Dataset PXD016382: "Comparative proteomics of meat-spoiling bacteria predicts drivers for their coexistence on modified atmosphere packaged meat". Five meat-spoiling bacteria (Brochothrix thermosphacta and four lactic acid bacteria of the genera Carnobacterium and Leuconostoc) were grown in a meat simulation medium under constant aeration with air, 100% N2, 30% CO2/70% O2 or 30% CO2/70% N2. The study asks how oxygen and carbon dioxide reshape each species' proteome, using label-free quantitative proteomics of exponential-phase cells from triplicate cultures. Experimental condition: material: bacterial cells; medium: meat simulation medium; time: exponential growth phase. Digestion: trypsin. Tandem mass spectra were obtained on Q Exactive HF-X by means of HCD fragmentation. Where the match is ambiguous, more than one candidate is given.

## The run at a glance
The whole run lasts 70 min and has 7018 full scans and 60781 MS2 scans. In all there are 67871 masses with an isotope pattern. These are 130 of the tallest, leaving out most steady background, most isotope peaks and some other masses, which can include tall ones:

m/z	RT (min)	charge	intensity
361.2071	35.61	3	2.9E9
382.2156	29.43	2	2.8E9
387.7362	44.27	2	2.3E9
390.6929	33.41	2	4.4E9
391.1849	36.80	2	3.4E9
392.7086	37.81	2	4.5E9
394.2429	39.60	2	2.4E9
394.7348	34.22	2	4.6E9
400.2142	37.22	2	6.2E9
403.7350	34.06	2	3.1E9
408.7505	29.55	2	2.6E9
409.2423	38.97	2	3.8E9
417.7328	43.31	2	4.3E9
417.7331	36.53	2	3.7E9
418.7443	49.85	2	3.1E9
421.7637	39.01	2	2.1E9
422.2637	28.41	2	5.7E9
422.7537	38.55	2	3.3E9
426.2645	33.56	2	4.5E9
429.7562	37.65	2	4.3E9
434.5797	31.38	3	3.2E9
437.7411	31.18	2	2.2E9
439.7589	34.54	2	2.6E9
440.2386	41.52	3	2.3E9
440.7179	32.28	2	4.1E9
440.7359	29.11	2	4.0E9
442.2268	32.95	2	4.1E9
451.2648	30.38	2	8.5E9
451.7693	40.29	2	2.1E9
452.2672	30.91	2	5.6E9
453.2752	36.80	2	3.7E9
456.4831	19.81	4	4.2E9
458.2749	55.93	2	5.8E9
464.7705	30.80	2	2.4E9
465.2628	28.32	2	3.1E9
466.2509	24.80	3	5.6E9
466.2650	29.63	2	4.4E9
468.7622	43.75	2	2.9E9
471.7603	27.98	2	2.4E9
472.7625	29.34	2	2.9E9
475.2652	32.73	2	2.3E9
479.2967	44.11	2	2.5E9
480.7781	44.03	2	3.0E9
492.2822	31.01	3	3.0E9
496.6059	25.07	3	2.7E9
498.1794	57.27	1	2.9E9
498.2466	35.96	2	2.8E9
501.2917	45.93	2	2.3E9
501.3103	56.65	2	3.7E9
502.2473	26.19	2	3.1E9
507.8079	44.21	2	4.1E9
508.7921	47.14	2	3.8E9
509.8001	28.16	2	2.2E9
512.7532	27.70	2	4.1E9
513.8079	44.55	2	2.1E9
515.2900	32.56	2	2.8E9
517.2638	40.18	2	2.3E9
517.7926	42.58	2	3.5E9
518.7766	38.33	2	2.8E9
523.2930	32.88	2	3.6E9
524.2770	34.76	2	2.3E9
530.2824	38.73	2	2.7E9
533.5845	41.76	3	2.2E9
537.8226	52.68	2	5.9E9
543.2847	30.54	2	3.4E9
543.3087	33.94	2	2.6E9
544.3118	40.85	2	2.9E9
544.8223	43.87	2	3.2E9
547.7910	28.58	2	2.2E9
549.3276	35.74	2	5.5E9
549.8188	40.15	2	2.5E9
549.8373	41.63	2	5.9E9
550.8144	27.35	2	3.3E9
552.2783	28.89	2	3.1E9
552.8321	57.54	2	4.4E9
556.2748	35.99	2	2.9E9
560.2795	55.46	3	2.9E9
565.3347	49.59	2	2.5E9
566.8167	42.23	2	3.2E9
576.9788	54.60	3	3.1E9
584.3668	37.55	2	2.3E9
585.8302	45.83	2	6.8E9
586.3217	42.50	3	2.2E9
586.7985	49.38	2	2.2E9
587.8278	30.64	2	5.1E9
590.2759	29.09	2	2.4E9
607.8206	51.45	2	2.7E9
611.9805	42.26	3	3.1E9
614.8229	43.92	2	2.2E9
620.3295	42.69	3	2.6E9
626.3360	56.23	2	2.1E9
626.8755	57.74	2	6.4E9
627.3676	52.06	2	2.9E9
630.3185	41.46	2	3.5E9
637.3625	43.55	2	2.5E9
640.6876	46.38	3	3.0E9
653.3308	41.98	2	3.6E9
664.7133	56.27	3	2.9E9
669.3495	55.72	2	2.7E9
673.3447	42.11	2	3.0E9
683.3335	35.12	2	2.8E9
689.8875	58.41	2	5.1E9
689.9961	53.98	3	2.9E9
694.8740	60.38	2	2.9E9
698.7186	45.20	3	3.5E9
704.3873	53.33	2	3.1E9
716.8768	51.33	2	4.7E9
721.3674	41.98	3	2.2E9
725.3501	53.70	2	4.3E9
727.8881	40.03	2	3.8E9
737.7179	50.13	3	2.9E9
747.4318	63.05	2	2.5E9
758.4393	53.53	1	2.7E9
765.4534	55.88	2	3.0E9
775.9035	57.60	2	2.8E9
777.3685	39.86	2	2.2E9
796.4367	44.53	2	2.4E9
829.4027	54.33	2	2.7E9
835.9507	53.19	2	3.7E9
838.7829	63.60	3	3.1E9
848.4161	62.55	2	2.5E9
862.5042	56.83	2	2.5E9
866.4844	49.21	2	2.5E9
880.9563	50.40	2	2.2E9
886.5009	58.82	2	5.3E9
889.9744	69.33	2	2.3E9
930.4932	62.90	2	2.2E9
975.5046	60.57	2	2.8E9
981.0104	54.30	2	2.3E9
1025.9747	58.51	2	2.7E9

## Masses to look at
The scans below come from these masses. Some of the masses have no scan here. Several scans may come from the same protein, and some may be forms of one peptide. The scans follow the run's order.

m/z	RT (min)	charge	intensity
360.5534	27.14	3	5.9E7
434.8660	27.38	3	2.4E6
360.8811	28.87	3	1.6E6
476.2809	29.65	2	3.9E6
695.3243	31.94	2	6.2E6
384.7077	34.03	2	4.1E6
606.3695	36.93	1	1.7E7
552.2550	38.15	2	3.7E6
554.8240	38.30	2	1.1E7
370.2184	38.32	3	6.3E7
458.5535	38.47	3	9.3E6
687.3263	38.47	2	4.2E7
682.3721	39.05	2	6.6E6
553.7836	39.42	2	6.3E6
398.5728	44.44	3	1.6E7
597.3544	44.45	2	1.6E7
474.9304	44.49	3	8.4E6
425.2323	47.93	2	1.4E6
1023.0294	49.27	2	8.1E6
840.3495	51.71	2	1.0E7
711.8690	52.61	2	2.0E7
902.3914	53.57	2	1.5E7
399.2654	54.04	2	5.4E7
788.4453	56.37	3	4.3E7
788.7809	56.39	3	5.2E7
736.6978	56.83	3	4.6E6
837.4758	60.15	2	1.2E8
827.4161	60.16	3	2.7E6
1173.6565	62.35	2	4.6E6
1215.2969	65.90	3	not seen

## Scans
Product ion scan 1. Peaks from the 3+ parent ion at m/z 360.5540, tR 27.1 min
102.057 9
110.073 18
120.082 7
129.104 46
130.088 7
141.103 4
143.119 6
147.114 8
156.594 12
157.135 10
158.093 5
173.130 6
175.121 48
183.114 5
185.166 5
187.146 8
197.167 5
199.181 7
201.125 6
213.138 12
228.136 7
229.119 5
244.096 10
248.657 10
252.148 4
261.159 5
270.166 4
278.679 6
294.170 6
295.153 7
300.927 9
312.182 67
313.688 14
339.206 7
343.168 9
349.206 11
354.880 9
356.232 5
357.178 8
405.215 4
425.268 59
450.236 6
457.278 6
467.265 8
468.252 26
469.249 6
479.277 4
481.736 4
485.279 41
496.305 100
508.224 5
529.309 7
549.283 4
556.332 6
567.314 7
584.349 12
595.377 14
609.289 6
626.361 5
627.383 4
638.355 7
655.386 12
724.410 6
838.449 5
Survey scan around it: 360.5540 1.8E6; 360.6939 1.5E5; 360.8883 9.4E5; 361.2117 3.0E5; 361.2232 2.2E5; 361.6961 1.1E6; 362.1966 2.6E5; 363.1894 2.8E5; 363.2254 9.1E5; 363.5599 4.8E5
Proposed peptide: KLNEVAIHR - very strong, 99%
Protein: Aldo/keto reductase (KIJ07_03315, A0ABS7V260)
Fragment ions: 102.06 [E immonium] | 110.07 [H immonium] | 156.59 [y2^2+] | 158.09 [y1-NH3] | 175.12 [y1] | 213.14 [y3^2+] | 228.14 [LN internal] | 244.10 [NE internal] | 248.66 [y4^2+] | 294.17 [y2-H2O] | 295.15 [y2-NH3] | 312.18 [y2] | 339.21 [b3-NH3] | 343.17 [NEV internal] | 354.88 [precursor-NH3^3+] | 356.23 [b3] | 425.27 [y3] | 467.27 [b4-H2O] | 468.25 [b4-NH3] | 479.28 [y4-NH3] | 485.28 [b4] | 496.31 [y4] | 584.35 [b5] | 595.38 [y5] | 638.36 [b6-NH3] | 655.39 [b6]

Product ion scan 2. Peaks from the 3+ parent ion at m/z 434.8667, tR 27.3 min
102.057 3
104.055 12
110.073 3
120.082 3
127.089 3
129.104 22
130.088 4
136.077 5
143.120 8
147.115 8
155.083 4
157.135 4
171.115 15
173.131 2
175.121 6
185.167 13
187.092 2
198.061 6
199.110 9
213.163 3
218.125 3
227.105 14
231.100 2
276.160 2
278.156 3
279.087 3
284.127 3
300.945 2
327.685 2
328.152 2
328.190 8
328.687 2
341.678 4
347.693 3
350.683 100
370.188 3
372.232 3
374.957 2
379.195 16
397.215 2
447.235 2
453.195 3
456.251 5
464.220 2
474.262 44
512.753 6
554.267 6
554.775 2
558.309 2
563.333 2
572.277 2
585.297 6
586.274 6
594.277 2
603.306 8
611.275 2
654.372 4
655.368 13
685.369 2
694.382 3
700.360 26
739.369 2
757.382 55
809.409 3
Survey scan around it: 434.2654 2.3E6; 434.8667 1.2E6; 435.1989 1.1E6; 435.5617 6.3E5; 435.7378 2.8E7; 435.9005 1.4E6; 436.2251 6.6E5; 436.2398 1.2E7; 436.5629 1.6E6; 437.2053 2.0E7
Proposed peptide: MM[Oxidation]SQDMKPYR - moderate, 80%; else M[Oxidation]MSQDMKPYR - very weak, 10%
Same sequence; the site is what is uncertain.
Protein: Aldo/keto reductase (KIJ07_03315, A0ABS7V260)
Fragment ions (best match): 104.06 [M immonium] | 136.08 [Y immonium] | 175.12 [y1] | 218.13 [y3^2+] | 279.09 [b2] | 347.69 [y5^2+] | 512.75 [y8^2+] | 563.33 [y4] | 586.27 [y9^2+] | 694.38 [y5] | 809.41 [y6]
Probably mixed in: LGPEPTEK (2+), giving 147.12 [y1] | 171.12 [b2] | 276.16 [y2] | 397.22 [b4] | 474.26 [y4] | 603.31 [y5] | 700.36 [y6] | 757.38 [y7]

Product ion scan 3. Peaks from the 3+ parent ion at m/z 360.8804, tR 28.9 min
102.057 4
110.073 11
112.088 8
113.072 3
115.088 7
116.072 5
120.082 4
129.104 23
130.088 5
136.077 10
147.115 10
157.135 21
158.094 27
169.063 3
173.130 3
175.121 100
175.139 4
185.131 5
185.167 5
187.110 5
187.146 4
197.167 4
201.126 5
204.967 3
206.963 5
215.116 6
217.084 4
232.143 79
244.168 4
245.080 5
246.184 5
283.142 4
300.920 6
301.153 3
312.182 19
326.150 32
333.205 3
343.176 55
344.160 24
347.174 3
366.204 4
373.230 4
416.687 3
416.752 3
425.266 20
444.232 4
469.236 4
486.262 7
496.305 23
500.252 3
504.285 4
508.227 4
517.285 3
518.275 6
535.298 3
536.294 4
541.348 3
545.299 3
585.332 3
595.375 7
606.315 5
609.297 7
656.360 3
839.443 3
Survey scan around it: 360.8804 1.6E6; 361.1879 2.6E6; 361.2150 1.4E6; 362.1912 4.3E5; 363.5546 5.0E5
Compared with scan 1, the neutral mass is about 0.98 Da heavier. Recurring here: scan 1's y1, y2, y3, y4 and y5. Shifted by that mass: that scan's b4 to 486.26, b5 to 585.33.
Proposed peptide: KLN[Deamidated]EVAIHR - strong, 95%
Protein: Aldo/keto reductase (KIJ07_03315, A0ABS7V260)
Fragment ions: 102.06 [E immonium] | 110.07 [H immonium] | 112.09 [R-NH3 immonium] | 158.09 [y1-NH3] | 175.12 [y1] | 312.18 [y2] | 425.27 [y3] | 469.24 [b4-NH3] | 486.26 [b4] | 496.31 [y4] | 585.33 [b5] | 595.38 [y5] | 839.44 [y7]

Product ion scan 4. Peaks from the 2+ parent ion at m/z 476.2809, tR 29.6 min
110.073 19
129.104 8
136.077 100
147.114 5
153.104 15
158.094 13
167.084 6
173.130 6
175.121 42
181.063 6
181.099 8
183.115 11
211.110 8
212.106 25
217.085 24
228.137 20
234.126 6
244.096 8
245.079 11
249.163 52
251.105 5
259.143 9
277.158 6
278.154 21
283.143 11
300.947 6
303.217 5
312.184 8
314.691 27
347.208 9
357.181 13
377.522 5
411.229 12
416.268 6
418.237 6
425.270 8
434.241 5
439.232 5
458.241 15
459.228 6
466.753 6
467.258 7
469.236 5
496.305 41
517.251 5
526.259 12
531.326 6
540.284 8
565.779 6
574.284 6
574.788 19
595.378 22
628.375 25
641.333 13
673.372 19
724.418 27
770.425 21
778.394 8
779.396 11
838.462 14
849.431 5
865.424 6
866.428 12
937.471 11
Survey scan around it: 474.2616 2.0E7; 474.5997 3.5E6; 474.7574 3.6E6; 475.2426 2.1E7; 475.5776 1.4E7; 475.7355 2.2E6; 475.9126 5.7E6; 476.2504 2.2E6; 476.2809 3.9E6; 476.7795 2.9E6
Compared with scan 1, this peptide measures about 128.09 Da lighter. The peaks in common include scan 1's y1, y2, y3, y4 and y5. Moved by the same mass: that scan's b3 to 228.14 (b2 here), b4 to 357.18 (b3 here).
Proposed peptide: LNEVAIHR - very strong, 99%
Protein: Aldo/keto reductase (KIJ07_03315, A0ABS7V260)
Fragment ions: 110.07 [H immonium] | 158.09 [y1-NH3] | 175.12 [y1] | 211.11 [b2-NH3] | 228.14 [b2] | 312.18 [y2] | 357.18 [b3] | 425.27 [y3] | 496.31 [y4] | 595.38 [y5] | 724.42 [y6] | 838.46 [y7]
Probably mixed in: LYPNASHTTTYR (3+), giving 277.16 [b2] | 540.28 [y4] | 641.33 [y5] | 778.39 [y6] | 865.42 [y7]

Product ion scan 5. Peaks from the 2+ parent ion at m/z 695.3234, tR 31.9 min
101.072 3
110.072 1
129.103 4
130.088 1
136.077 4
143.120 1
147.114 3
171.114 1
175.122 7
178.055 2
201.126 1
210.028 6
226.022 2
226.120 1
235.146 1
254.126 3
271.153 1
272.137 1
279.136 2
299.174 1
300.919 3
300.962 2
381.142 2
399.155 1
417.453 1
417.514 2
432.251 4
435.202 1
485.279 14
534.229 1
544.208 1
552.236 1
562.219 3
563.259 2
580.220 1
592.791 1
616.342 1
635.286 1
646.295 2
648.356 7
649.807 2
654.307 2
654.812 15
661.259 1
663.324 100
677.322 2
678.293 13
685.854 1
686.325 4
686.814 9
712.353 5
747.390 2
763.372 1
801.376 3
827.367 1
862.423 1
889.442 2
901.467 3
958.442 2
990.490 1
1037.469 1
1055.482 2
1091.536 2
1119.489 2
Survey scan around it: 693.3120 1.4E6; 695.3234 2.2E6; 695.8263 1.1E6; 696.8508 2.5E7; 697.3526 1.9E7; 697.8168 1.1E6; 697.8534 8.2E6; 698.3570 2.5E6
Proposed peptide: NRYEDM[Oxidation]IYNR - strong, 90%
Protein: Aldo/keto reductase (KIJ07_03315, A0ABS7V260)
Fragment ions: 136.08 [Y immonium] | 175.12 [y1] | 254.13 [b2-NH3] | 271.15 [b2] | 272.14 [y2-NH3] | 435.20 [y3-NH3] | 563.26 [b4] | 648.36 [y5-CH4SO] | 661.26 [b5-NH3] | 663.32 [precursor-CH4SO^2+] | 678.29 [b5] | 686.33 [precursor-H2O^2+] | 686.81 [precursor-NH3^2+] | 712.35 [y5] | 827.37 [y6] | 1119.49 [y8]

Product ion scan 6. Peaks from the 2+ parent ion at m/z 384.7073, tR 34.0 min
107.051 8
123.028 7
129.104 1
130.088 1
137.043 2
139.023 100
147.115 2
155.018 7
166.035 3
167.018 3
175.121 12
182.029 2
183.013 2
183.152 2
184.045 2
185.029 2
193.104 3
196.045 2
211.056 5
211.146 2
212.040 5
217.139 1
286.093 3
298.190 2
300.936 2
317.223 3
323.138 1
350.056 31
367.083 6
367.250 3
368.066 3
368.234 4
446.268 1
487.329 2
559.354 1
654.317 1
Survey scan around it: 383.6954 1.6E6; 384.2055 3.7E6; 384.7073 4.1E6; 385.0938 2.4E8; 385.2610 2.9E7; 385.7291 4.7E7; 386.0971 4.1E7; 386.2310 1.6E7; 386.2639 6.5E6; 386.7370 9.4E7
Proposed peptide: LSFSEGK via the M+1 peak - very weak, 30%
Protein: DUF1934 domain-containing protein (KII88_07115, A0AB35G016), if the peptide is right
Fragment ions: 130.09 [y1-NH3] | 147.12 [y1] | 654.32 [y6]

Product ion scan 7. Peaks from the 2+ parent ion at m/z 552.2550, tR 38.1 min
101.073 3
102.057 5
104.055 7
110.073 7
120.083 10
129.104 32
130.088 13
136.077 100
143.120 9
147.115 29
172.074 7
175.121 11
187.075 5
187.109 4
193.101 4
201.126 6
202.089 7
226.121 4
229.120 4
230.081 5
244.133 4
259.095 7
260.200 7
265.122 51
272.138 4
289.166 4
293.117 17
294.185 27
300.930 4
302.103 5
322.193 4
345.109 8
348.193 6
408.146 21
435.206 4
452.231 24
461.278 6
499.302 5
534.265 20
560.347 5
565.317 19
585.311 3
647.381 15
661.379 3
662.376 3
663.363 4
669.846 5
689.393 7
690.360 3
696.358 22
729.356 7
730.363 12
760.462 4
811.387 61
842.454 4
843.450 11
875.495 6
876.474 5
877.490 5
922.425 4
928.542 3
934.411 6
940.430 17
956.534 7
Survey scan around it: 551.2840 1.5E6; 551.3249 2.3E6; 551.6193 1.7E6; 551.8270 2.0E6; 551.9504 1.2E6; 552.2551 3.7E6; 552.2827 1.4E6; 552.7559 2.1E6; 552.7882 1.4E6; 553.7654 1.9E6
Proposed peptide: YEDMIYNR - very strong, 99%
Protein: Aldo/keto reductase (KIJ07_03315, A0ABS7V260)
Fragment ions: 102.06 [E immonium] | 104.06 [M immonium] | 136.08 [Y immonium] | 175.12 [y1] | 265.12 [a2] | 272.14 [y2-NH3] | 289.17 [y2] | 293.12 [b2] | 408.15 [b3] | 435.21 [y3-NH3] | 452.23 [y3] | 565.32 [y4] | 696.36 [y5] | 811.39 [y6] | 922.43 [y7-H2O] | 940.43 [y7]

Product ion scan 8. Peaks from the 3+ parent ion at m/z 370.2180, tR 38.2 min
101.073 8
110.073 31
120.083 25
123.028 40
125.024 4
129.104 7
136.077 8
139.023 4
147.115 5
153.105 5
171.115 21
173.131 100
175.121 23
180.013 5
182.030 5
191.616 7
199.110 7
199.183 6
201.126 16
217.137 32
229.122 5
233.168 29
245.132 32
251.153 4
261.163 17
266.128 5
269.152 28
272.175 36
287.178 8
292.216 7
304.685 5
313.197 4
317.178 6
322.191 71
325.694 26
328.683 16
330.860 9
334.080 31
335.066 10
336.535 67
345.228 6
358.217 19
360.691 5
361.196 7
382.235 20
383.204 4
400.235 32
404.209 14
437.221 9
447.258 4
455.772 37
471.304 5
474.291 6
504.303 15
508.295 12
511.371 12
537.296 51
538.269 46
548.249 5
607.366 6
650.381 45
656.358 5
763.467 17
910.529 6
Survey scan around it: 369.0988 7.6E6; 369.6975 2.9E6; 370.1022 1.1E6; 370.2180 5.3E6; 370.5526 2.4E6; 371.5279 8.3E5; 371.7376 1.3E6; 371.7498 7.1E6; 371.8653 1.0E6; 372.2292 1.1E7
Proposed peptide: TPFIIHQPR - very strong, 99%
Protein: Aldo/keto reductase (KIJ07_03315, A0ABS7V260)
Fragment ions: 101.07 [Q immonium] | 110.07 [H immonium] | 120.08 [F immonium] | 171.12 [a2] | 175.12 [y1] | 199.11 [b2] | 269.15 [y4^2+] | 272.18 [y2] | 317.18 [y5-NH3^2+] | 325.69 [y5^2+] | 336.54 [y8^3+] | 358.22 [PFI internal] | 382.24 [y6^2+] | 400.24 [y3] | 447.26 [y7-NH3^2+] | 455.77 [y7^2+] | 471.30 [PFII internal] | 504.30 [y8^2+] | 537.30 [y4] | 650.38 [y5] | 763.47 [y6] | 910.53 [y7]

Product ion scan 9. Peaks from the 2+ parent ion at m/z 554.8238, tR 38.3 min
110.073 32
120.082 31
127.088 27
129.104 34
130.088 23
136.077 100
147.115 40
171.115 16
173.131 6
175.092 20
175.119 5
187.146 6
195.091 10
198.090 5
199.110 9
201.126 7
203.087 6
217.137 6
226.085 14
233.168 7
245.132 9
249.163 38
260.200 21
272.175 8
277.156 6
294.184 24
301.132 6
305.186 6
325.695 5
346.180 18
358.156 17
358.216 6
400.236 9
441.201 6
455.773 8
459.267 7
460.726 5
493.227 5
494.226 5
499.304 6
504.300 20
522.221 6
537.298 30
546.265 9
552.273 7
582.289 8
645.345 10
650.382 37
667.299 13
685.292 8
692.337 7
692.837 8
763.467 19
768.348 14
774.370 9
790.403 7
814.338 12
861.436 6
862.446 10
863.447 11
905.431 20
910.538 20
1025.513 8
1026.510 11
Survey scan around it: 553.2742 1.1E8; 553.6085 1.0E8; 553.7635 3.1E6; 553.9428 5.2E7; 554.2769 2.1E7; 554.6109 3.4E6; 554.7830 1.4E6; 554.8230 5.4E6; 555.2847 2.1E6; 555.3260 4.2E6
The same neutral mass as scan 8, at another charge and at about the same time. Shared peaks include scan 8's y3, y4, y5, y5^2+, y6, y7, y7^2+ and y8^2+.
Proposed peptide: TPFIIHQPR - very strong, 99%
Protein: Aldo/keto reductase (KIJ07_03315, A0ABS7V260)
Fragment ions: 110.07 [H immonium] | 120.08 [F immonium] | 171.12 [a2] | 175.12 [y1] | 199.11 [b2] | 272.18 [y2] | 325.70 [y5^2+] | 346.18 [b3] | 358.22 [PFI internal] | 400.24 [y3] | 455.77 [y7^2+] | 459.27 [b4] | 504.30 [y8^2+] | 537.30 [y4] | 650.38 [y5] | 763.47 [y6] | 910.54 [y7]

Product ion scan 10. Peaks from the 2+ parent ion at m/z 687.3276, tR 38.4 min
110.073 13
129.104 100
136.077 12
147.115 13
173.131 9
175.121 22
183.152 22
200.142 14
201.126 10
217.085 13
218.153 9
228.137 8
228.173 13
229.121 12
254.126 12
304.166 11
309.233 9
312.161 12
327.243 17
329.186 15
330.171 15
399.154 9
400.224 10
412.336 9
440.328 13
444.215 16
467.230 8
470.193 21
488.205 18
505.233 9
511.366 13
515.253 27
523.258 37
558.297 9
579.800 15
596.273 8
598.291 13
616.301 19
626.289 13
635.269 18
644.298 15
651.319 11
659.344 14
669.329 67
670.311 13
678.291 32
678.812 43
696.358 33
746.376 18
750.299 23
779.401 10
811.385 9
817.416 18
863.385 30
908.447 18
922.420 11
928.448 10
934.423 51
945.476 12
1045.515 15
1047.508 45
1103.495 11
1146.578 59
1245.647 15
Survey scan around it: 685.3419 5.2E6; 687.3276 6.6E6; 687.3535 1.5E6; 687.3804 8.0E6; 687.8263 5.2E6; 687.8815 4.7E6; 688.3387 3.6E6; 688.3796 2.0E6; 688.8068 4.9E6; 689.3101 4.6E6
Against scan 5, the neutral mass is about 15.99 Da lighter. Recurring here: that scan's b5 and y1. Shifted by that mass: that scan's y5 to 696.36, y6 to 811.39, y8 to 1103.50.
Proposed peptide: NRYEDMIYNR - very strong, 99%
Protein: Aldo/keto reductase (KIJ07_03315, A0ABS7V260)
Fragment ions: 136.08 [Y immonium] | 175.12 [y1] | 254.13 [b2-NH3] | 678.29 [b5] | 678.81 [precursor-NH3^2+] | 696.36 [y5] | 811.39 [y6] | 922.42 [b7] | 1103.50 [y8]
Probably mixed in: KVVLAIDSDEER (2+), giving 228.17 [b2] | 304.17 [y2] | 327.24 [b3] | 440.33 [b4] | 511.37 [b5] | 635.27 [y5] | 750.30 [y6] | 863.39 [y7] | 934.42 [y8] | 1047.51 [y9] | 1146.58 [y10] | 1245.65 [y11]

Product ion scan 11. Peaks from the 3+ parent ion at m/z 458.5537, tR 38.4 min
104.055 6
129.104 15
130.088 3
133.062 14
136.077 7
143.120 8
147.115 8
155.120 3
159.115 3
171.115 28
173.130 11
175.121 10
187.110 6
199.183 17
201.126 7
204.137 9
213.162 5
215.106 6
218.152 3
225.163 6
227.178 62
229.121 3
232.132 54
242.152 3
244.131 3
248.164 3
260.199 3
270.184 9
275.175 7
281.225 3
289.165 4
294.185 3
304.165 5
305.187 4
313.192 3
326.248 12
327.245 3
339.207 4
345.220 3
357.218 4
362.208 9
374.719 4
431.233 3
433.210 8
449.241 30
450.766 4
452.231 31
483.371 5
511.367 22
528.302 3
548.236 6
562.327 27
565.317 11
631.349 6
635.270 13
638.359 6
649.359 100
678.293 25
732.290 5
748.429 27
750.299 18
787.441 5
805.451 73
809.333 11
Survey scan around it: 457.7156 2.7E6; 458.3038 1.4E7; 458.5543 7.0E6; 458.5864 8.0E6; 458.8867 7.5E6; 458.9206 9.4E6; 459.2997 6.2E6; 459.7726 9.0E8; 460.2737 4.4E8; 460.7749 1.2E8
Against scan 7, the neutral mass is about 270.14 Da heavier. Shared peaks include scan 7's y1, y2, y3 and y4. Shifted by that mass: scan 7's b3 to 678.29 (b5 here).
Proposed peptide: NRYEDMIYNR - strong, 90%
Protein: Aldo/keto reductase (KIJ07_03315, A0ABS7V260)
Fragment ions: 104.06 [M immonium] | 136.08 [Y immonium] | 175.12 [y1] | 289.17 [y2] | 452.23 [y3] | 565.32 [y4] | 678.29 [b5] | 809.33 [b6]
Probably mixed in: KVVLAIDSDEER (3+), giving 304.17 [y2] | 327.25 [b3] | 433.21 [y3] | 511.37 [b5] | 548.24 [y4] | 635.27 [y5] | 750.30 [y6]

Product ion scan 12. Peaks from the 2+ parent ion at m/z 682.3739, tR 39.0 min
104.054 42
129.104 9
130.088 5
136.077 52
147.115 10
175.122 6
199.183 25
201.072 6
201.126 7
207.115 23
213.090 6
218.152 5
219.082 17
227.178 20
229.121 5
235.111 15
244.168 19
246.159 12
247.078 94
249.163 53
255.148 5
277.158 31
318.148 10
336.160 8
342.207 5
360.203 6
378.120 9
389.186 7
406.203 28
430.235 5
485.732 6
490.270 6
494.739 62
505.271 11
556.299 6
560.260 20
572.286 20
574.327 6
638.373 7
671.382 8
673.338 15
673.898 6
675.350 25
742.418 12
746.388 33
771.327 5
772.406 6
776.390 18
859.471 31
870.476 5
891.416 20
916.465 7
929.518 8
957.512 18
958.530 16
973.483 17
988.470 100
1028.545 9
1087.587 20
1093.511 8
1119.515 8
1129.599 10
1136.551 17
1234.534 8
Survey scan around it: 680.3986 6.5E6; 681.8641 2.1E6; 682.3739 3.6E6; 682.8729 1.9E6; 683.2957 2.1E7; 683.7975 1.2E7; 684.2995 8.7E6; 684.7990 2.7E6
Proposed peptide: YIEVIAGQNQTK - very strong, 99%
Protein: DUF1934 domain-containing protein (KII88_07115, A0AB35G016)
Fragment ions: 129.10 [y1-H2O] | 130.09 [y1-NH3] | 136.08 [Y immonium] | 147.12 [y1] | 249.16 [a2] | 277.16 [b2] | 342.21 [IEV internal] | 406.20 [b3] | 430.24 [y8^2+] | 490.27 [y4] | 505.27 [b4] | 671.38 [b6-H2O] | 675.35 [y6] | 746.39 [y7] | 859.47 [y8] | 1087.59 [y10]
Probably mixed in: MDMPDSDENLAK (2+), giving 218.15 [y2] | 247.08 [b2] | 378.12 [b3] | 574.33 [y5] | 776.39 [y7] | 891.42 [y8] | 988.47 [y9] | 1119.52 [y10] | 1234.53 [y11]

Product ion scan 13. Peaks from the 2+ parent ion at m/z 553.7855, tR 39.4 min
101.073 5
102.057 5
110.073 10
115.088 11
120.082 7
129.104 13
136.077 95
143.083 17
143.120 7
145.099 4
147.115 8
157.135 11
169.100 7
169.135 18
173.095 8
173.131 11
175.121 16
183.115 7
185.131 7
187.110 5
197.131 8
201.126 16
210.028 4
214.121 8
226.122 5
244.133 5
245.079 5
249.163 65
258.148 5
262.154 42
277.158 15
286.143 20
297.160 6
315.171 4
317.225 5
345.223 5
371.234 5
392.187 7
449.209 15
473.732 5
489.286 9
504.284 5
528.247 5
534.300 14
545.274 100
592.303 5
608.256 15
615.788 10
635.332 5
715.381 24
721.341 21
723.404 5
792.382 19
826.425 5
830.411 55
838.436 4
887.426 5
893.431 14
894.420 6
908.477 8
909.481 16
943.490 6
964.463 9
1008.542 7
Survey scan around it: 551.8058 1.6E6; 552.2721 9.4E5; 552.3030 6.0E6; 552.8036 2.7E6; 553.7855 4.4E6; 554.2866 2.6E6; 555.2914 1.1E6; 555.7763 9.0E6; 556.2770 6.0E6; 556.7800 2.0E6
Proposed peptide: YLN[Deamidated]GIPADSR - very strong, 99%
Protein: Aldo/keto reductase (KIJ07_03315, A0ABS7V260)
Fragment ions: 136.08 [Y immonium] | 169.10 [PA internal] | 175.12 [y1] | 249.16 [a2] | 262.15 [y2] | 277.16 [b2] | 286.14 [LN[Deamidated]G internal] | 392.19 [b3] | 449.21 [b4] | 528.25 [y5-NH3] | 545.27 [y5] | 715.38 [y7] | 830.41 [y8] | 943.49 [y9]

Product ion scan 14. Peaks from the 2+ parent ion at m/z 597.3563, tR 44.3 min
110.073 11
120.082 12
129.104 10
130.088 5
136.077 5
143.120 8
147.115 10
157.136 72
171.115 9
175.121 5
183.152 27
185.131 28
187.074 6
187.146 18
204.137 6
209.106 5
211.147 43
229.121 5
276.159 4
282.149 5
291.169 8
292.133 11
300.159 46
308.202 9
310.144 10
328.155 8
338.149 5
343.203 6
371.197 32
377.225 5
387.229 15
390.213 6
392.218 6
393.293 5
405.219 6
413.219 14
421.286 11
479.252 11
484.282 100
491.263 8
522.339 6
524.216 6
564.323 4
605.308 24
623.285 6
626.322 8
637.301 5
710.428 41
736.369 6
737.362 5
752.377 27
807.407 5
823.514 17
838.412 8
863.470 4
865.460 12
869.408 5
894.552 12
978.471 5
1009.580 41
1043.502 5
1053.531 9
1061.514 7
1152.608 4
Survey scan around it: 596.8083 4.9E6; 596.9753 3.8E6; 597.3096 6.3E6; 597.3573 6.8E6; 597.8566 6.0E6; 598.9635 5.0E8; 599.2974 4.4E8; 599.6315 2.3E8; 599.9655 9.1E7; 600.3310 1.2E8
Proposed peptide: AIDAILIAHEK - very strong, 99%
Protein: Aldo/keto reductase (KIJ07_03315, A0ABS7V260)
Fragment ions: 110.07 [H immonium] | 129.10 [y1-H2O] | 130.09 [y1-NH3] | 147.12 [y1] | 157.14 [a2] | 185.13 [b2] | 187.07 [DA internal] | 209.11 [AH internal] | 229.12 [ID internal] | 276.16 [y2] | 282.15 [b3-H2O] | 300.16 [b3] | 338.15 [AHE internal] | 343.20 [a4] | 371.20 [b4] | 413.22 [y3] | 484.28 [b5] | 710.43 [y6] | 823.51 [y7] | 894.55 [y8] | 1009.58 [y9]
Probably mixed in: LGEEAHVALDQFSTSGK (3+), giving 171.12 [b2] | 204.14 [y2] | 291.17 [y3] | 392.22 [y4] | 479.25 [y5] | 626.32 [y6] | 637.30 [b6] | 736.37 [b7] | 807.41 [b8] | 869.41 [y8] | 1053.53 [y10] | 1152.61 [y11]

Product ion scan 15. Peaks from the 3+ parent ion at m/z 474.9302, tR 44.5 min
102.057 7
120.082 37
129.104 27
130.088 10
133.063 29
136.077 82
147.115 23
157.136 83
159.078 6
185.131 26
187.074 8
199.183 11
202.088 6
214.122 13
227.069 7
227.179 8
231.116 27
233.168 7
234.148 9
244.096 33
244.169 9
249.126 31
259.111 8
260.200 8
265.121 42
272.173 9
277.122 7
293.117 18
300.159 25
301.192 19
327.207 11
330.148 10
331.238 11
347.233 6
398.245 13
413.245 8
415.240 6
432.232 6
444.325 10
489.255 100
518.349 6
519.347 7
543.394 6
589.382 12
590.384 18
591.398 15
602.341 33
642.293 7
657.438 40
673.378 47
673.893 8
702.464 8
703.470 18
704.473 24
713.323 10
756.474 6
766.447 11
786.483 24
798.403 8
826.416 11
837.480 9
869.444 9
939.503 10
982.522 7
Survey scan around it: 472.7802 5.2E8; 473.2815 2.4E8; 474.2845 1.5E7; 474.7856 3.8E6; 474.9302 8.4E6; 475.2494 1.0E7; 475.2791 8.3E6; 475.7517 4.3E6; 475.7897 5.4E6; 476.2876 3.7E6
Compared with scan 14, the neutral mass is about 229.07 Da heavier. Shared peaks include scan 14's b2 and b3. Moved by the same mass: that scan's y3 to 642.29 (y5 here), y6 to 939.50 (y8 here).
Proposed peptide: AIDAILIAHEKND - strong, 90%
Protein: Aldo/keto reductase (KIJ07_03315, A0ABS7V260)
Fragment ions: 102.06 [E immonium] | 157.14 [a2] | 185.13 [b2] | 300.16 [b3] | 642.29 [y5] | 713.32 [y6] | 826.42 [y7] | 939.50 [y8]
Probably mixed in: EFAIGMGPK (2+), giving 147.12 [y1] | 244.17 [y2] | 277.12 [b2] | 301.19 [y3] | 432.23 [y4] | 489.26 [y5] | 602.34 [y6] | 673.38 [y7]

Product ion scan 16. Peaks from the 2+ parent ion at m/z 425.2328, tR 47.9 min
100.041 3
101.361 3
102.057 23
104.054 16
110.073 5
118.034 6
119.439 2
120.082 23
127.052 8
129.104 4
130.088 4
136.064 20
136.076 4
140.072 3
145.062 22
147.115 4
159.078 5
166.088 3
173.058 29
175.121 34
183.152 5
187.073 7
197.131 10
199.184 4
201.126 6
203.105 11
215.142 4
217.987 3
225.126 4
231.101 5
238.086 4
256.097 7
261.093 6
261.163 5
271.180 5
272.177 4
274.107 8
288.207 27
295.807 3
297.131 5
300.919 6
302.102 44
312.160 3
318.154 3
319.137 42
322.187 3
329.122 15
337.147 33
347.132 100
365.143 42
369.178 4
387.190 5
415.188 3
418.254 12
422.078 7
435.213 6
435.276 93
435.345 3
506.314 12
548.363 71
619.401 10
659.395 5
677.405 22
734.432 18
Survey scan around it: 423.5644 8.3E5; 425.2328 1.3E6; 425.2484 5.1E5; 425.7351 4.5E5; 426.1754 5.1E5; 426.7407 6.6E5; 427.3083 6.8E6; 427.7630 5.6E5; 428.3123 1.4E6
Proposed peptide: N[Deamidated]GEIFLR - very strong, 99%
Protein: DUF1934 domain-containing protein (KII88_07115, A0AB35G016)
Fragment ions: 102.06 [E immonium] | 120.08 [F immonium] | 145.06 [a2] | 159.08 [GE-CO internal] | 173.06 [b2] | 175.12 [y1] | 187.07 [GE internal] | 261.16 [IF internal] | 271.18 [y2-NH3] | 274.11 [a3] | 288.21 [y2] | 302.10 [b3] | 387.19 [a4] | 415.19 [b4] | 418.25 [y3-NH3] | 435.28 [y3] | 548.36 [y4] | 659.40 [y5-H2O] | 677.41 [y5] | 734.43 [y6]

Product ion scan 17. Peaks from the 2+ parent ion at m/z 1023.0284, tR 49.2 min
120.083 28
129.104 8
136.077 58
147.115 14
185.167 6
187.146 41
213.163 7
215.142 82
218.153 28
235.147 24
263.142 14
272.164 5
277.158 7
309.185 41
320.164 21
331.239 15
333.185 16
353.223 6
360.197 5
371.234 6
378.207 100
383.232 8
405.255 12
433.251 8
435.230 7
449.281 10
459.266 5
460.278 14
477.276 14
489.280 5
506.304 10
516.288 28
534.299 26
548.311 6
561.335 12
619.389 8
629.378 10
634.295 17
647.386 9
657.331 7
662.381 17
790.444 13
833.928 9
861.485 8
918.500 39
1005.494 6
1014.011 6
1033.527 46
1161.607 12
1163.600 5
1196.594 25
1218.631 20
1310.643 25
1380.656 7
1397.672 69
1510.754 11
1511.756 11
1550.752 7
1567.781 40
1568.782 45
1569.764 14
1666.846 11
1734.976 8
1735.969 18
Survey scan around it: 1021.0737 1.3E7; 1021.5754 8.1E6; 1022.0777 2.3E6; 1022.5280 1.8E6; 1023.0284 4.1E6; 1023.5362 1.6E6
Proposed peptide: TLYVGISNYDGAQTTEIAK via the M+1 peak - very strong, 99%
Protein: Aldo/keto reductase (KIJ07_03315, A0ABS7V260)
Fragment ions: 129.10 [y1-H2O] | 136.08 [Y immonium] | 147.12 [y1] | 187.15 [a2] | 215.14 [b2] | 218.15 [y2] | 235.15 [YV-CO internal] | 263.14 [YV internal] | 277.16 [LY internal] | 320.16 [YVG internal] | 331.24 [y3] | 360.20 [b3-H2O] | 378.21 [b3] | 433.25 [LYVG internal] | 449.28 [a4] | 459.27 [b4-H2O] | 460.28 [y4] | 477.28 [b4] | 506.30 [a5] | 516.29 [b5-H2O] | 534.30 [b5] | 561.34 [y5] | 619.39 [a6] | 629.38 [b6-H2O] | 647.39 [b6] | 662.38 [y6] | 790.44 [y7] | 833.93 [y16^2+] | 861.49 [y8] | 918.50 [y9] | 1014.01 [precursor-NH3^2+] | 1033.53 [y10] | 1196.59 [y11] | 1310.64 [y12] | 1380.66 [y13-NH3] | 1397.67 [y13] | 1510.75 [y14] | 1511.76 [y14 isotope] | 1550.75 [y15-NH3] | 1567.78 [y15] | 1568.78 [y15 isotope] | 1666.85 [y16]

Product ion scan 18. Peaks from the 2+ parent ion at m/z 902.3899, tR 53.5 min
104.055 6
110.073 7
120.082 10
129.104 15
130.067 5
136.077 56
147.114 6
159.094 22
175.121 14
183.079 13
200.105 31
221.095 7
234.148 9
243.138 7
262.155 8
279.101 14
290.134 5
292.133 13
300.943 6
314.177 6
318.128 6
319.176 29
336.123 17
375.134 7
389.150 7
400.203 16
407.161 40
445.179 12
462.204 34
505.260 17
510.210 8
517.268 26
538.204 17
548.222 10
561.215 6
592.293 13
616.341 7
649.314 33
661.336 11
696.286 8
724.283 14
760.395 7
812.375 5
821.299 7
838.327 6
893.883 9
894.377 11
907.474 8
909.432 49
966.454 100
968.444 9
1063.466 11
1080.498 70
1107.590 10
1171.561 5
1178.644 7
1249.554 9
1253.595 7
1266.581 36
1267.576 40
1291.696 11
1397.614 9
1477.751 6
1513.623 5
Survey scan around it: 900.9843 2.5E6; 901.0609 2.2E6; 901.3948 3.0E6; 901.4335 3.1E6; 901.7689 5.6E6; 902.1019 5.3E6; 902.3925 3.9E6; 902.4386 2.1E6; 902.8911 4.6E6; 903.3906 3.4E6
Proposed peptide: AGYDMWNGPYGSWGSR - very strong, 99%
Protein: Aldo/keto reductase (KIJ07_03315, A0ABS7V260)
Fragment ions: 104.06 [M immonium] | 136.08 [Y immonium] | 159.09 [W immonium] | 175.12 [y1] | 221.10 [GY internal] | 262.16 [y2] | 279.10 [YD internal] | 292.13 [b3] | 319.18 [y3] | 336.12 [GYD internal] | 389.15 [b4-H2O] | 407.16 [b4] | 505.26 [y4] | 510.21 [a5] | 538.20 [b5] | 592.29 [y5] | 649.31 [y6] | 696.29 [a6] | 724.28 [b6] | 812.38 [y7] | 821.30 [b7-NH3] | 838.33 [b7] | 893.88 [precursor-NH3^2+] | 894.38 [precursor-NH3^2+ isotope] | 909.43 [y8] | 966.45 [y9] | 1063.47 [y10-NH3] | 1080.50 [y10] | 1249.55 [y11-NH3] | 1266.58 [y11] | 1267.58 [y11 isotope] | 1397.61 [y12]

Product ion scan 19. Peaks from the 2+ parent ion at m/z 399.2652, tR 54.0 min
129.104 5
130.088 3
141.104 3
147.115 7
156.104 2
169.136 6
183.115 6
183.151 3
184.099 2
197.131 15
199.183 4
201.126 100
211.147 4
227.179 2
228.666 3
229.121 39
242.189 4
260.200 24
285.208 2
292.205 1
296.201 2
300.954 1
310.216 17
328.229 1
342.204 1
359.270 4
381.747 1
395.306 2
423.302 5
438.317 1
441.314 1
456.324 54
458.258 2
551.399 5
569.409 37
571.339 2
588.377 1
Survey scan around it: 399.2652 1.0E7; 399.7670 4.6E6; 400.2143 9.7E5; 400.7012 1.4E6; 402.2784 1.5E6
Proposed peptide: DLLPVLK - moderate, 80%
Protein: Aldo/keto reductase (KIJ07_03315, A0ABS7V260), if the peptide is right
Fragment ions: 129.10 [y1-H2O] | 130.09 [y1-NH3] | 147.12 [y1] | 169.14 [PV-CO internal] | 183.15 [LP-CO internal] | 197.13 [PV internal] | 199.18 [LL-CO internal] | 201.13 [a2] | 211.15 [LP internal] | 227.18 [LL internal] | 228.67 [y4^2+] | 229.12 [b2] | 242.19 [y2-H2O] | 260.20 [y2] | 285.21 [y5^2+] | 310.22 [LPV internal] | 342.20 [b3] | 359.27 [y3] | 423.30 [LLPV internal] | 456.32 [y4] | 569.41 [y5]

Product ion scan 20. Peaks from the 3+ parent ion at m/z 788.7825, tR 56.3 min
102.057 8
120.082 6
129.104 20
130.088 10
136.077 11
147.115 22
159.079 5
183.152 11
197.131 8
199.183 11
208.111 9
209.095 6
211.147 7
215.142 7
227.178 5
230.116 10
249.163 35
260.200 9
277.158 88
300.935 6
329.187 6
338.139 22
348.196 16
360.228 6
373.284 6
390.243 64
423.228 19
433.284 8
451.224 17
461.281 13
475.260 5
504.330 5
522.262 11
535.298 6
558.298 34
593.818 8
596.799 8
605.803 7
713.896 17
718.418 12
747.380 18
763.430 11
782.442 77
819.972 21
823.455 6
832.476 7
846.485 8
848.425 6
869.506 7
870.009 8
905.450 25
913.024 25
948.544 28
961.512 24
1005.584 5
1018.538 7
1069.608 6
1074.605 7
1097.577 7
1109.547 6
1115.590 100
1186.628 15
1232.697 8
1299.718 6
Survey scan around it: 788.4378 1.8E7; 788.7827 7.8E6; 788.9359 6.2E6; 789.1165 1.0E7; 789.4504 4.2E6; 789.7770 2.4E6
Proposed peptide: QPEIASVIVGASRPEQLIDNVK via the M+1 peak - strong, 85%
Protein: Aldo/keto reductase (KIJ07_03315, A0ABS7V260)
Fragment ions: 102.06 [E immonium] | 129.10 [y1-H2O] | 130.09 [y1-NH3] | 147.12 [y1] | 208.11 [b2-H2O] | 209.10 [b2-NH3] | 338.14 [b3-NH3] | 360.23 [y3] | 451.22 [b4-NH3] | 475.26 [y4] | 522.26 [b5-NH3] | 713.90 [y13^2+] | 763.43 [y14^2+] | 782.44 [precursor-H2O^3+] | 819.97 [y15^2+] | 869.51 [y16^2+] | 870.01 [y16^2+ isotope] | 913.02 [y17^2+] | 948.54 [y18^2+] | 1069.61 [y20^2+]

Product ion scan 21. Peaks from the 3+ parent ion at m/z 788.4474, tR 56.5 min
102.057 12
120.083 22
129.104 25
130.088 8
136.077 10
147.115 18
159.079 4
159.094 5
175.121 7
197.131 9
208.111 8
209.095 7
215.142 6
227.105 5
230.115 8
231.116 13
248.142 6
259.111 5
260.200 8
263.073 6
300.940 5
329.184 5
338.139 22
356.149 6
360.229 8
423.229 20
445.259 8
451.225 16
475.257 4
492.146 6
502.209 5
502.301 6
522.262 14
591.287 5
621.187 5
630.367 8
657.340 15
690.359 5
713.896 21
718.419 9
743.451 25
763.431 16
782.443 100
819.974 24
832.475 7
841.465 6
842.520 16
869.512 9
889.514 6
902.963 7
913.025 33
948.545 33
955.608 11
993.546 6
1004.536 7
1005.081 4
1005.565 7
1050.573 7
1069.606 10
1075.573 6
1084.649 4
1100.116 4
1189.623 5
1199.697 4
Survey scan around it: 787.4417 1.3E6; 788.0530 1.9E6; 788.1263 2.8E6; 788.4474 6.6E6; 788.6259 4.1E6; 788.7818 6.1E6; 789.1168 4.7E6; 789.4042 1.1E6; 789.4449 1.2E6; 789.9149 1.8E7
Proposed peptide: QPEIASVIVGASRPEQLIDNVK - very strong, 99%
Protein: Aldo/keto reductase (KIJ07_03315, A0ABS7V260)
Fragment ions: 102.06 [E immonium] | 129.10 [y1-H2O] | 130.09 [y1-NH3] | 147.12 [y1] | 159.08 [AS internal] | 208.11 [b2-H2O] | 209.10 [b2-NH3] | 227.11 [PE internal] | 338.14 [b3-NH3] | 360.23 [y3] | 451.23 [b4-NH3] | 475.26 [y4] | 522.26 [b5-NH3] | 713.90 [y13^2+] | 763.43 [y14^2+] | 782.44 [precursor-H2O^3+] | 819.97 [y15^2+] | 869.51 [y16^2+] | 913.03 [y17^2+] | 948.55 [y18^2+] | 993.55 [b19-H2O^2+] | 1005.08 [y19^2+] | 1050.57 [b20-H2O^2+] | 1069.61 [y20^2+] | 1100.12 [b21-H2O^2+]
Probably mixed in: M[Oxidation]DNDELVLQDLVR (2+), giving 175.12 [y1] | 263.07 [b2] | 492.15 [b4] | 621.19 [b5] | 630.37 [y5] | 743.45 [y6] | 842.52 [y7] | 955.61 [y8] | 1084.65 [y9]

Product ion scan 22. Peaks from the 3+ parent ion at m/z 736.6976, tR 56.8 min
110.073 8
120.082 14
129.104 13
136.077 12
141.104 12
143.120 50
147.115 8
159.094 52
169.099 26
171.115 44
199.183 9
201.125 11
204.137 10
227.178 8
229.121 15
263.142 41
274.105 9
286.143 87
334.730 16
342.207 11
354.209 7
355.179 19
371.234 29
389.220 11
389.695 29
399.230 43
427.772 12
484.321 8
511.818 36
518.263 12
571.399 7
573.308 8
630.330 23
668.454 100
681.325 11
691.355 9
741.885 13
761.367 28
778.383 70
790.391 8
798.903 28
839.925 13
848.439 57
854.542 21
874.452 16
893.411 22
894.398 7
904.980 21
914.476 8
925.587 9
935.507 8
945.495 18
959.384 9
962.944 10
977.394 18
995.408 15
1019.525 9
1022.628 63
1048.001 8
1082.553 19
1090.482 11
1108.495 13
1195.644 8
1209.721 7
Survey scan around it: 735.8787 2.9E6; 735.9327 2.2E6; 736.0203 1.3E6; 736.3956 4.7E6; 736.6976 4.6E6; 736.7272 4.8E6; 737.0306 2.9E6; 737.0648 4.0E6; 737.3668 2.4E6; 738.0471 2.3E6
Proposed peptide: LGLGFWHNFGSVDPYENQK - very strong, 99%
Protein: Aldo/keto reductase (KIJ07_03315, A0ABS7V260)
Fragment ions: 110.07 [H immonium] | 120.08 [F immonium] | 129.10 [y1-H2O] | 136.08 [Y immonium] | 143.12 [a2] | 147.12 [y1] | 159.09 [W immonium] | 171.12 [b2] | 389.22 [y3] | 389.70 [y6^2+] | 518.26 [y4] | 681.33 [y5] | 778.38 [y6] | 893.41 [y7] | 962.94 [y16^2+] | 1048.00 [y18^2+]

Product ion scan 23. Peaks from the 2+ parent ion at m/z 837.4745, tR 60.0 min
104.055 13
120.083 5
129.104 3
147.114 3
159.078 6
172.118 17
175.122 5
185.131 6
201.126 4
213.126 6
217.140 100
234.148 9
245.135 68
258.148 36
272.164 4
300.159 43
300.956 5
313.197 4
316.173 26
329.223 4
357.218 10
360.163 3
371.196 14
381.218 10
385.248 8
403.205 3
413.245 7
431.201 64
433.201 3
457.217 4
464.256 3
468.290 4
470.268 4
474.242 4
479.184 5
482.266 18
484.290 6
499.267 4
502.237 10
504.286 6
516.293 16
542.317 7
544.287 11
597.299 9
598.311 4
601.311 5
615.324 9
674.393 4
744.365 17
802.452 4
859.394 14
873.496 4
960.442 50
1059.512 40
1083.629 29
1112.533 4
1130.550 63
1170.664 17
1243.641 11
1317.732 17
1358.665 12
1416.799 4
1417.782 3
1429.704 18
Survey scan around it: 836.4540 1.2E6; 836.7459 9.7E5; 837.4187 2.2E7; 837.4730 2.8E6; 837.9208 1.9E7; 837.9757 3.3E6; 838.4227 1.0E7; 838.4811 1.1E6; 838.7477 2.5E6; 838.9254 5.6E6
Proposed peptide: SAVVFSPLAQGLLTDR - very strong, 99%
Protein: Aldo/keto reductase (KIJ07_03315, A0ABS7V260)
Fragment ions: 120.08 [F immonium] | 159.08 [b2] | 175.12 [y1] | 258.15 [b3] | 329.22 [a4] | 357.22 [b4] | 504.29 [b5] | 542.32 [y10^2+] | 674.39 [y6] | 802.45 [y7] | 873.50 [y8] | 1083.63 [y10] | 1170.66 [b12] | 1317.73 [y12] | 1416.80 [y13]
Probably mixed in: MLADIAVTDFDTFSK (2+), giving 147.11 [y1] | 234.15 [y2] | 245.14 [b2] | 316.17 [b3] | 381.22 [y3] | 431.20 [b4] | 482.27 [y4] | 544.29 [b5] | 597.30 [y5] | 615.32 [b6] | 744.37 [y6] | 859.39 [y7] | 960.44 [y8] | 1059.51 [y9] | 1130.55 [y10] | 1243.64 [y11] | 1358.67 [y12] | 1429.70 [y13]

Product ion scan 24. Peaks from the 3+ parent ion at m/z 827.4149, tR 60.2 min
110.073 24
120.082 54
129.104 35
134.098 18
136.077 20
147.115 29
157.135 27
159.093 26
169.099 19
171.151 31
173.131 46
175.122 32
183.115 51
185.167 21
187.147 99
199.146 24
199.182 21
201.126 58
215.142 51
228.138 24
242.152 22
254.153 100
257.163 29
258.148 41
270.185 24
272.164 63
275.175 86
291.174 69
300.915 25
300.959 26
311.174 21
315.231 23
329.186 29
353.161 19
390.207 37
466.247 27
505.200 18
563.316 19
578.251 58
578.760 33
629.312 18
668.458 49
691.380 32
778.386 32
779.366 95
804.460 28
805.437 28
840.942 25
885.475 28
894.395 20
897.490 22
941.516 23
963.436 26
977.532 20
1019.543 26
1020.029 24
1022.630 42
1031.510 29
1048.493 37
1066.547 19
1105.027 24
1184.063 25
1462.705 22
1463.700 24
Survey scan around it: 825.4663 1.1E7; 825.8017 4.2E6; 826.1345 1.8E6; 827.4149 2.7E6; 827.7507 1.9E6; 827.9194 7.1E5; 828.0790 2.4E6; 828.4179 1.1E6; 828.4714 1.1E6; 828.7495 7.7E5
Proposed peptide: ISALGLGFWHNFGSVDPYEN[Deamidated]QK - strong, 90%
Protein: Aldo/keto reductase (KIJ07_03315, A0ABS7V260)
Fragment ions: 110.07 [H immonium] | 120.08 [F immonium] | 129.10 [y1-H2O] | 136.08 [Y immonium] | 147.12 [y1] | 159.09 [W immonium] | 173.13 [a2] | 183.12 [b2-H2O] | 201.13 [b2] | 228.14 [GLG internal] | 242.15 [ALG internal] | 254.15 [b3-H2O] | 257.16 [y2-H2O] | 258.15 [y2-NH3] | 272.16 [b3] | 275.18 [y2] | 329.19 [SALG internal] | 390.21 [y3] | 505.20 [DPYE internal] | 779.37 [y6] | 894.40 [y7] | 963.44 [y16^2+] | 1048.49 [y18^2+] | 1105.03 [y19^2+] | 1184.06 [y21^2+]

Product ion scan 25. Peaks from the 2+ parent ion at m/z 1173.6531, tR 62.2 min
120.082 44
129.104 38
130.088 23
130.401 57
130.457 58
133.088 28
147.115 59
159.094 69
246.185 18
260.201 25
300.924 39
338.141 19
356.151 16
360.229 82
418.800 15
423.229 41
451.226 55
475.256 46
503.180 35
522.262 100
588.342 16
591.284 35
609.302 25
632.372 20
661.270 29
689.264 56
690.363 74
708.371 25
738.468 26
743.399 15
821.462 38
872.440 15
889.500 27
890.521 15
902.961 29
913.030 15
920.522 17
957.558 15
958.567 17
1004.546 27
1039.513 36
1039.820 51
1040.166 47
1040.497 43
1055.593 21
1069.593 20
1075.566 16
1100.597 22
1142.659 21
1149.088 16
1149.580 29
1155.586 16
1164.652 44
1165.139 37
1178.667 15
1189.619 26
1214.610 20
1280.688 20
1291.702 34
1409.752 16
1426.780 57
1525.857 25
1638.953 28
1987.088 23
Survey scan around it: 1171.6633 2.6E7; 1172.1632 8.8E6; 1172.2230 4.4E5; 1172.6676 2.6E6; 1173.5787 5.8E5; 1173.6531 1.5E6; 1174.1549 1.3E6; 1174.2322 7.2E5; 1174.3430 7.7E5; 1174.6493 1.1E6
Against scan 21, the neutral mass is about 17.03 Da lighter. Recurring here: that scan's y1, y3, y4, y17^2+ and y20^2+.
Proposed peptide: [Gln->pyro-Glu]-QPEIASVIVGASRPEQLIDNVK - very strong, 99%
Protein: Aldo/keto reductase (KIJ07_03315, A0ABS7V260)
Fragment ions: 129.10 [y1-H2O] | 130.09 [y1-NH3] | 147.12 [y1] | 246.19 [y2] | 338.14 [b3] | 360.23 [y3] | 423.23 [a4] | 451.23 [b4] | 475.26 [y4] | 522.26 [b5] | 588.34 [y5] | 591.28 [b6-H2O] | 609.30 [b6] | 690.36 [b7-H2O] | 708.37 [b7] | 821.46 [b8] | 913.03 [y17^2+] | 920.52 [b9] | 1055.59 [y9] | 1069.59 [y20^2+] | 1100.60 [b21^2+] | 1164.65 [precursor-H2O^2+] | 1165.14 [precursor-NH3^2+] | 1291.70 [b13] | 1409.75 [y13-NH3] | 1426.78 [y13] | 1525.86 [y14] | 1638.95 [y15] | 1987.09 [b19]

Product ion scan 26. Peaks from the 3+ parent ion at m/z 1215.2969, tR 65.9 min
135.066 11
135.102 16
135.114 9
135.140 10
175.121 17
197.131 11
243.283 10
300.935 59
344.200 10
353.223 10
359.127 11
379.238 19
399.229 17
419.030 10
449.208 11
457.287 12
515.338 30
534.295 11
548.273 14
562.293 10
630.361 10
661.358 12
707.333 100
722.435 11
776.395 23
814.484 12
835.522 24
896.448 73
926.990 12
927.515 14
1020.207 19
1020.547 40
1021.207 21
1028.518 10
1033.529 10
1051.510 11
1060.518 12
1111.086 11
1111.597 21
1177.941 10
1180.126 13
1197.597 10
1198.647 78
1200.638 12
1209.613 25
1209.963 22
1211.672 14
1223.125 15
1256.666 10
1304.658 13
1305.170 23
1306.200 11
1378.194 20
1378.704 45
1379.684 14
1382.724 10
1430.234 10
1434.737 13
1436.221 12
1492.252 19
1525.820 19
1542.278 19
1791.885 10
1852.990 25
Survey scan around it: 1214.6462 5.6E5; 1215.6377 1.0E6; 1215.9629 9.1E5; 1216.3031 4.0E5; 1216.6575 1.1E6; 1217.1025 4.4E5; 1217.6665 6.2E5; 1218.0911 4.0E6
Proposed peptide: LGLDYVDIFYSHRPDPETPAEETALALDQLVR - strong, 90%
Protein: Aldo/keto reductase (KIJ07_03315, A0ABS7V260)
Fragment ions: 175.12 [y1] | 399.23 [b4] | 449.21 [GLDY internal] | 515.34 [y4] | 534.30 [a5] | 562.29 [b5] | 630.36 [y5] | 661.36 [b6] | 776.40 [b7] | 814.48 [y7] | 896.45 [b15^2+] | 926.99 [y17^2+] | 1051.51 [b18-NH3^2+] | 1111.09 [y20^2+] | 1111.60 [y20^2+ isotope] | 1209.61 [precursor-NH3^3+] | 1211.67 [y11-NH3] | 1223.13 [y22^2+] | 1304.66 [y23^2+] | 1305.17 [y23^2+ isotope] | 1378.19 [y24^2+] | 1378.70 [y24^2+ isotope] | 1434.74 [y25^2+] | 1492.25 [y26^2+] | 1525.82 [y14] | 1791.89 [b15] | 1852.99 [y17]

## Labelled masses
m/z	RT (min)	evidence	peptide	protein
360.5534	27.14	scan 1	KLNEVAIHR	Aldo/keto reductase (A0ABS7V260)
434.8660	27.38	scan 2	MM[Oxidation]SQDMKPYR (site uncertain)	Aldo/keto reductase (A0ABS7V260)
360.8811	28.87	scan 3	KLN[Deamidated]EVAIHR	Aldo/keto reductase (A0ABS7V260)
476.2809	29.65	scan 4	LNEVAIHR	Aldo/keto reductase (A0ABS7V260)
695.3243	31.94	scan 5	NRYEDM[Oxidation]IYNR	Aldo/keto reductase (A0ABS7V260)
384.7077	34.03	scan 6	LSFSEGK via the M+1 peak (only a guess)	DUF1934 domain-containing protein (A0AB35G016), if the peptide is right
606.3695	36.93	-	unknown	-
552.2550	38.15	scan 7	YEDMIYNR	Aldo/keto reductase (A0ABS7V260)
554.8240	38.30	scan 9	TPFIIHQPR	Aldo/keto reductase (A0ABS7V260)
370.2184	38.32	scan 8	TPFIIHQPR	Aldo/keto reductase (A0ABS7V260)
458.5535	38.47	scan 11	NRYEDMIYNR	Aldo/keto reductase (A0ABS7V260)
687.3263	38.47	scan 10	NRYEDMIYNR	Aldo/keto reductase (A0ABS7V260)
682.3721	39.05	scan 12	YIEVIAGQNQTK	DUF1934 domain-containing protein (A0AB35G016)
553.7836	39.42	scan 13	YLN[Deamidated]GIPADSR	Aldo/keto reductase (A0ABS7V260)
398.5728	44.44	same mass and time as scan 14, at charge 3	AIDAILIAHEK	Aldo/keto reductase (A0ABS7V260)
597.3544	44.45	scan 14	AIDAILIAHEK	Aldo/keto reductase (A0ABS7V260)
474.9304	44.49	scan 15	AIDAILIAHEKND	Aldo/keto reductase (A0ABS7V260)
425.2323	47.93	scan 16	N[Deamidated]GEIFLR	DUF1934 domain-containing protein (A0AB35G016)
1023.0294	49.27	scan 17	TLYVGISNYDGAQTTEIAK via the M+1 peak	Aldo/keto reductase (A0ABS7V260)
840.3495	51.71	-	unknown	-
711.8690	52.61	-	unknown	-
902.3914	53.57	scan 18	AGYDMWNGPYGSWGSR	Aldo/keto reductase (A0ABS7V260)
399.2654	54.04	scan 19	DLLPVLK (uncertain)	Aldo/keto reductase (A0ABS7V260), if the peptide is right
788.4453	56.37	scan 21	QPEIASVIVGASRPEQLIDNVK	Aldo/keto reductase (A0ABS7V260)
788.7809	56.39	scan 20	QPEIASVIVGASRPEQLIDNVK via the M+1 peak	Aldo/keto reductase (A0ABS7V260)
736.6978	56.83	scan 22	LGLGFWHNFGSVDPYENQK	Aldo/keto reductase (A0ABS7V260)
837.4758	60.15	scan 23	SAVVFSPLAQGLLTDR	Aldo/keto reductase (A0ABS7V260)
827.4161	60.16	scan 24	ISALGLGFWHNFGSVDPYEN[Deamidated]QK	Aldo/keto reductase (A0ABS7V260)
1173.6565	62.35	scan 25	[Gln->pyro-Glu]-QPEIASVIVGASRPEQLIDNVK	Aldo/keto reductase (A0ABS7V260)
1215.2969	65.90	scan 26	LGLDYVDIFYSHRPDPETPAEETALALDQLVR	Aldo/keto reductase (A0ABS7V260)

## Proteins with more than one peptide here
- Scans 1, 2, 3, 4, 5, 7, 8, 9, 10, 11, 13, 14, 15, 17, 18, 20, 21, 22, 23, 24, 25 and 26: 16 peptides of Aldo/keto reductase (KIJ07_03315, A0ABS7V260). These scans cover residues 7-16, 24-45, 79-88, 97-112, 126-157, 161-179, 186-194, 216-241, 264-272, 287-308 and 322-334 of its 334 residues. Scan 19 may belong here too.
- Scans 12 and 16: 2 peptides of DUF1934 domain-containing protein (KII88_07115, A0AB35G016). These scans cover residues 35-53 of its 146 residues. Scan 6 may belong here too.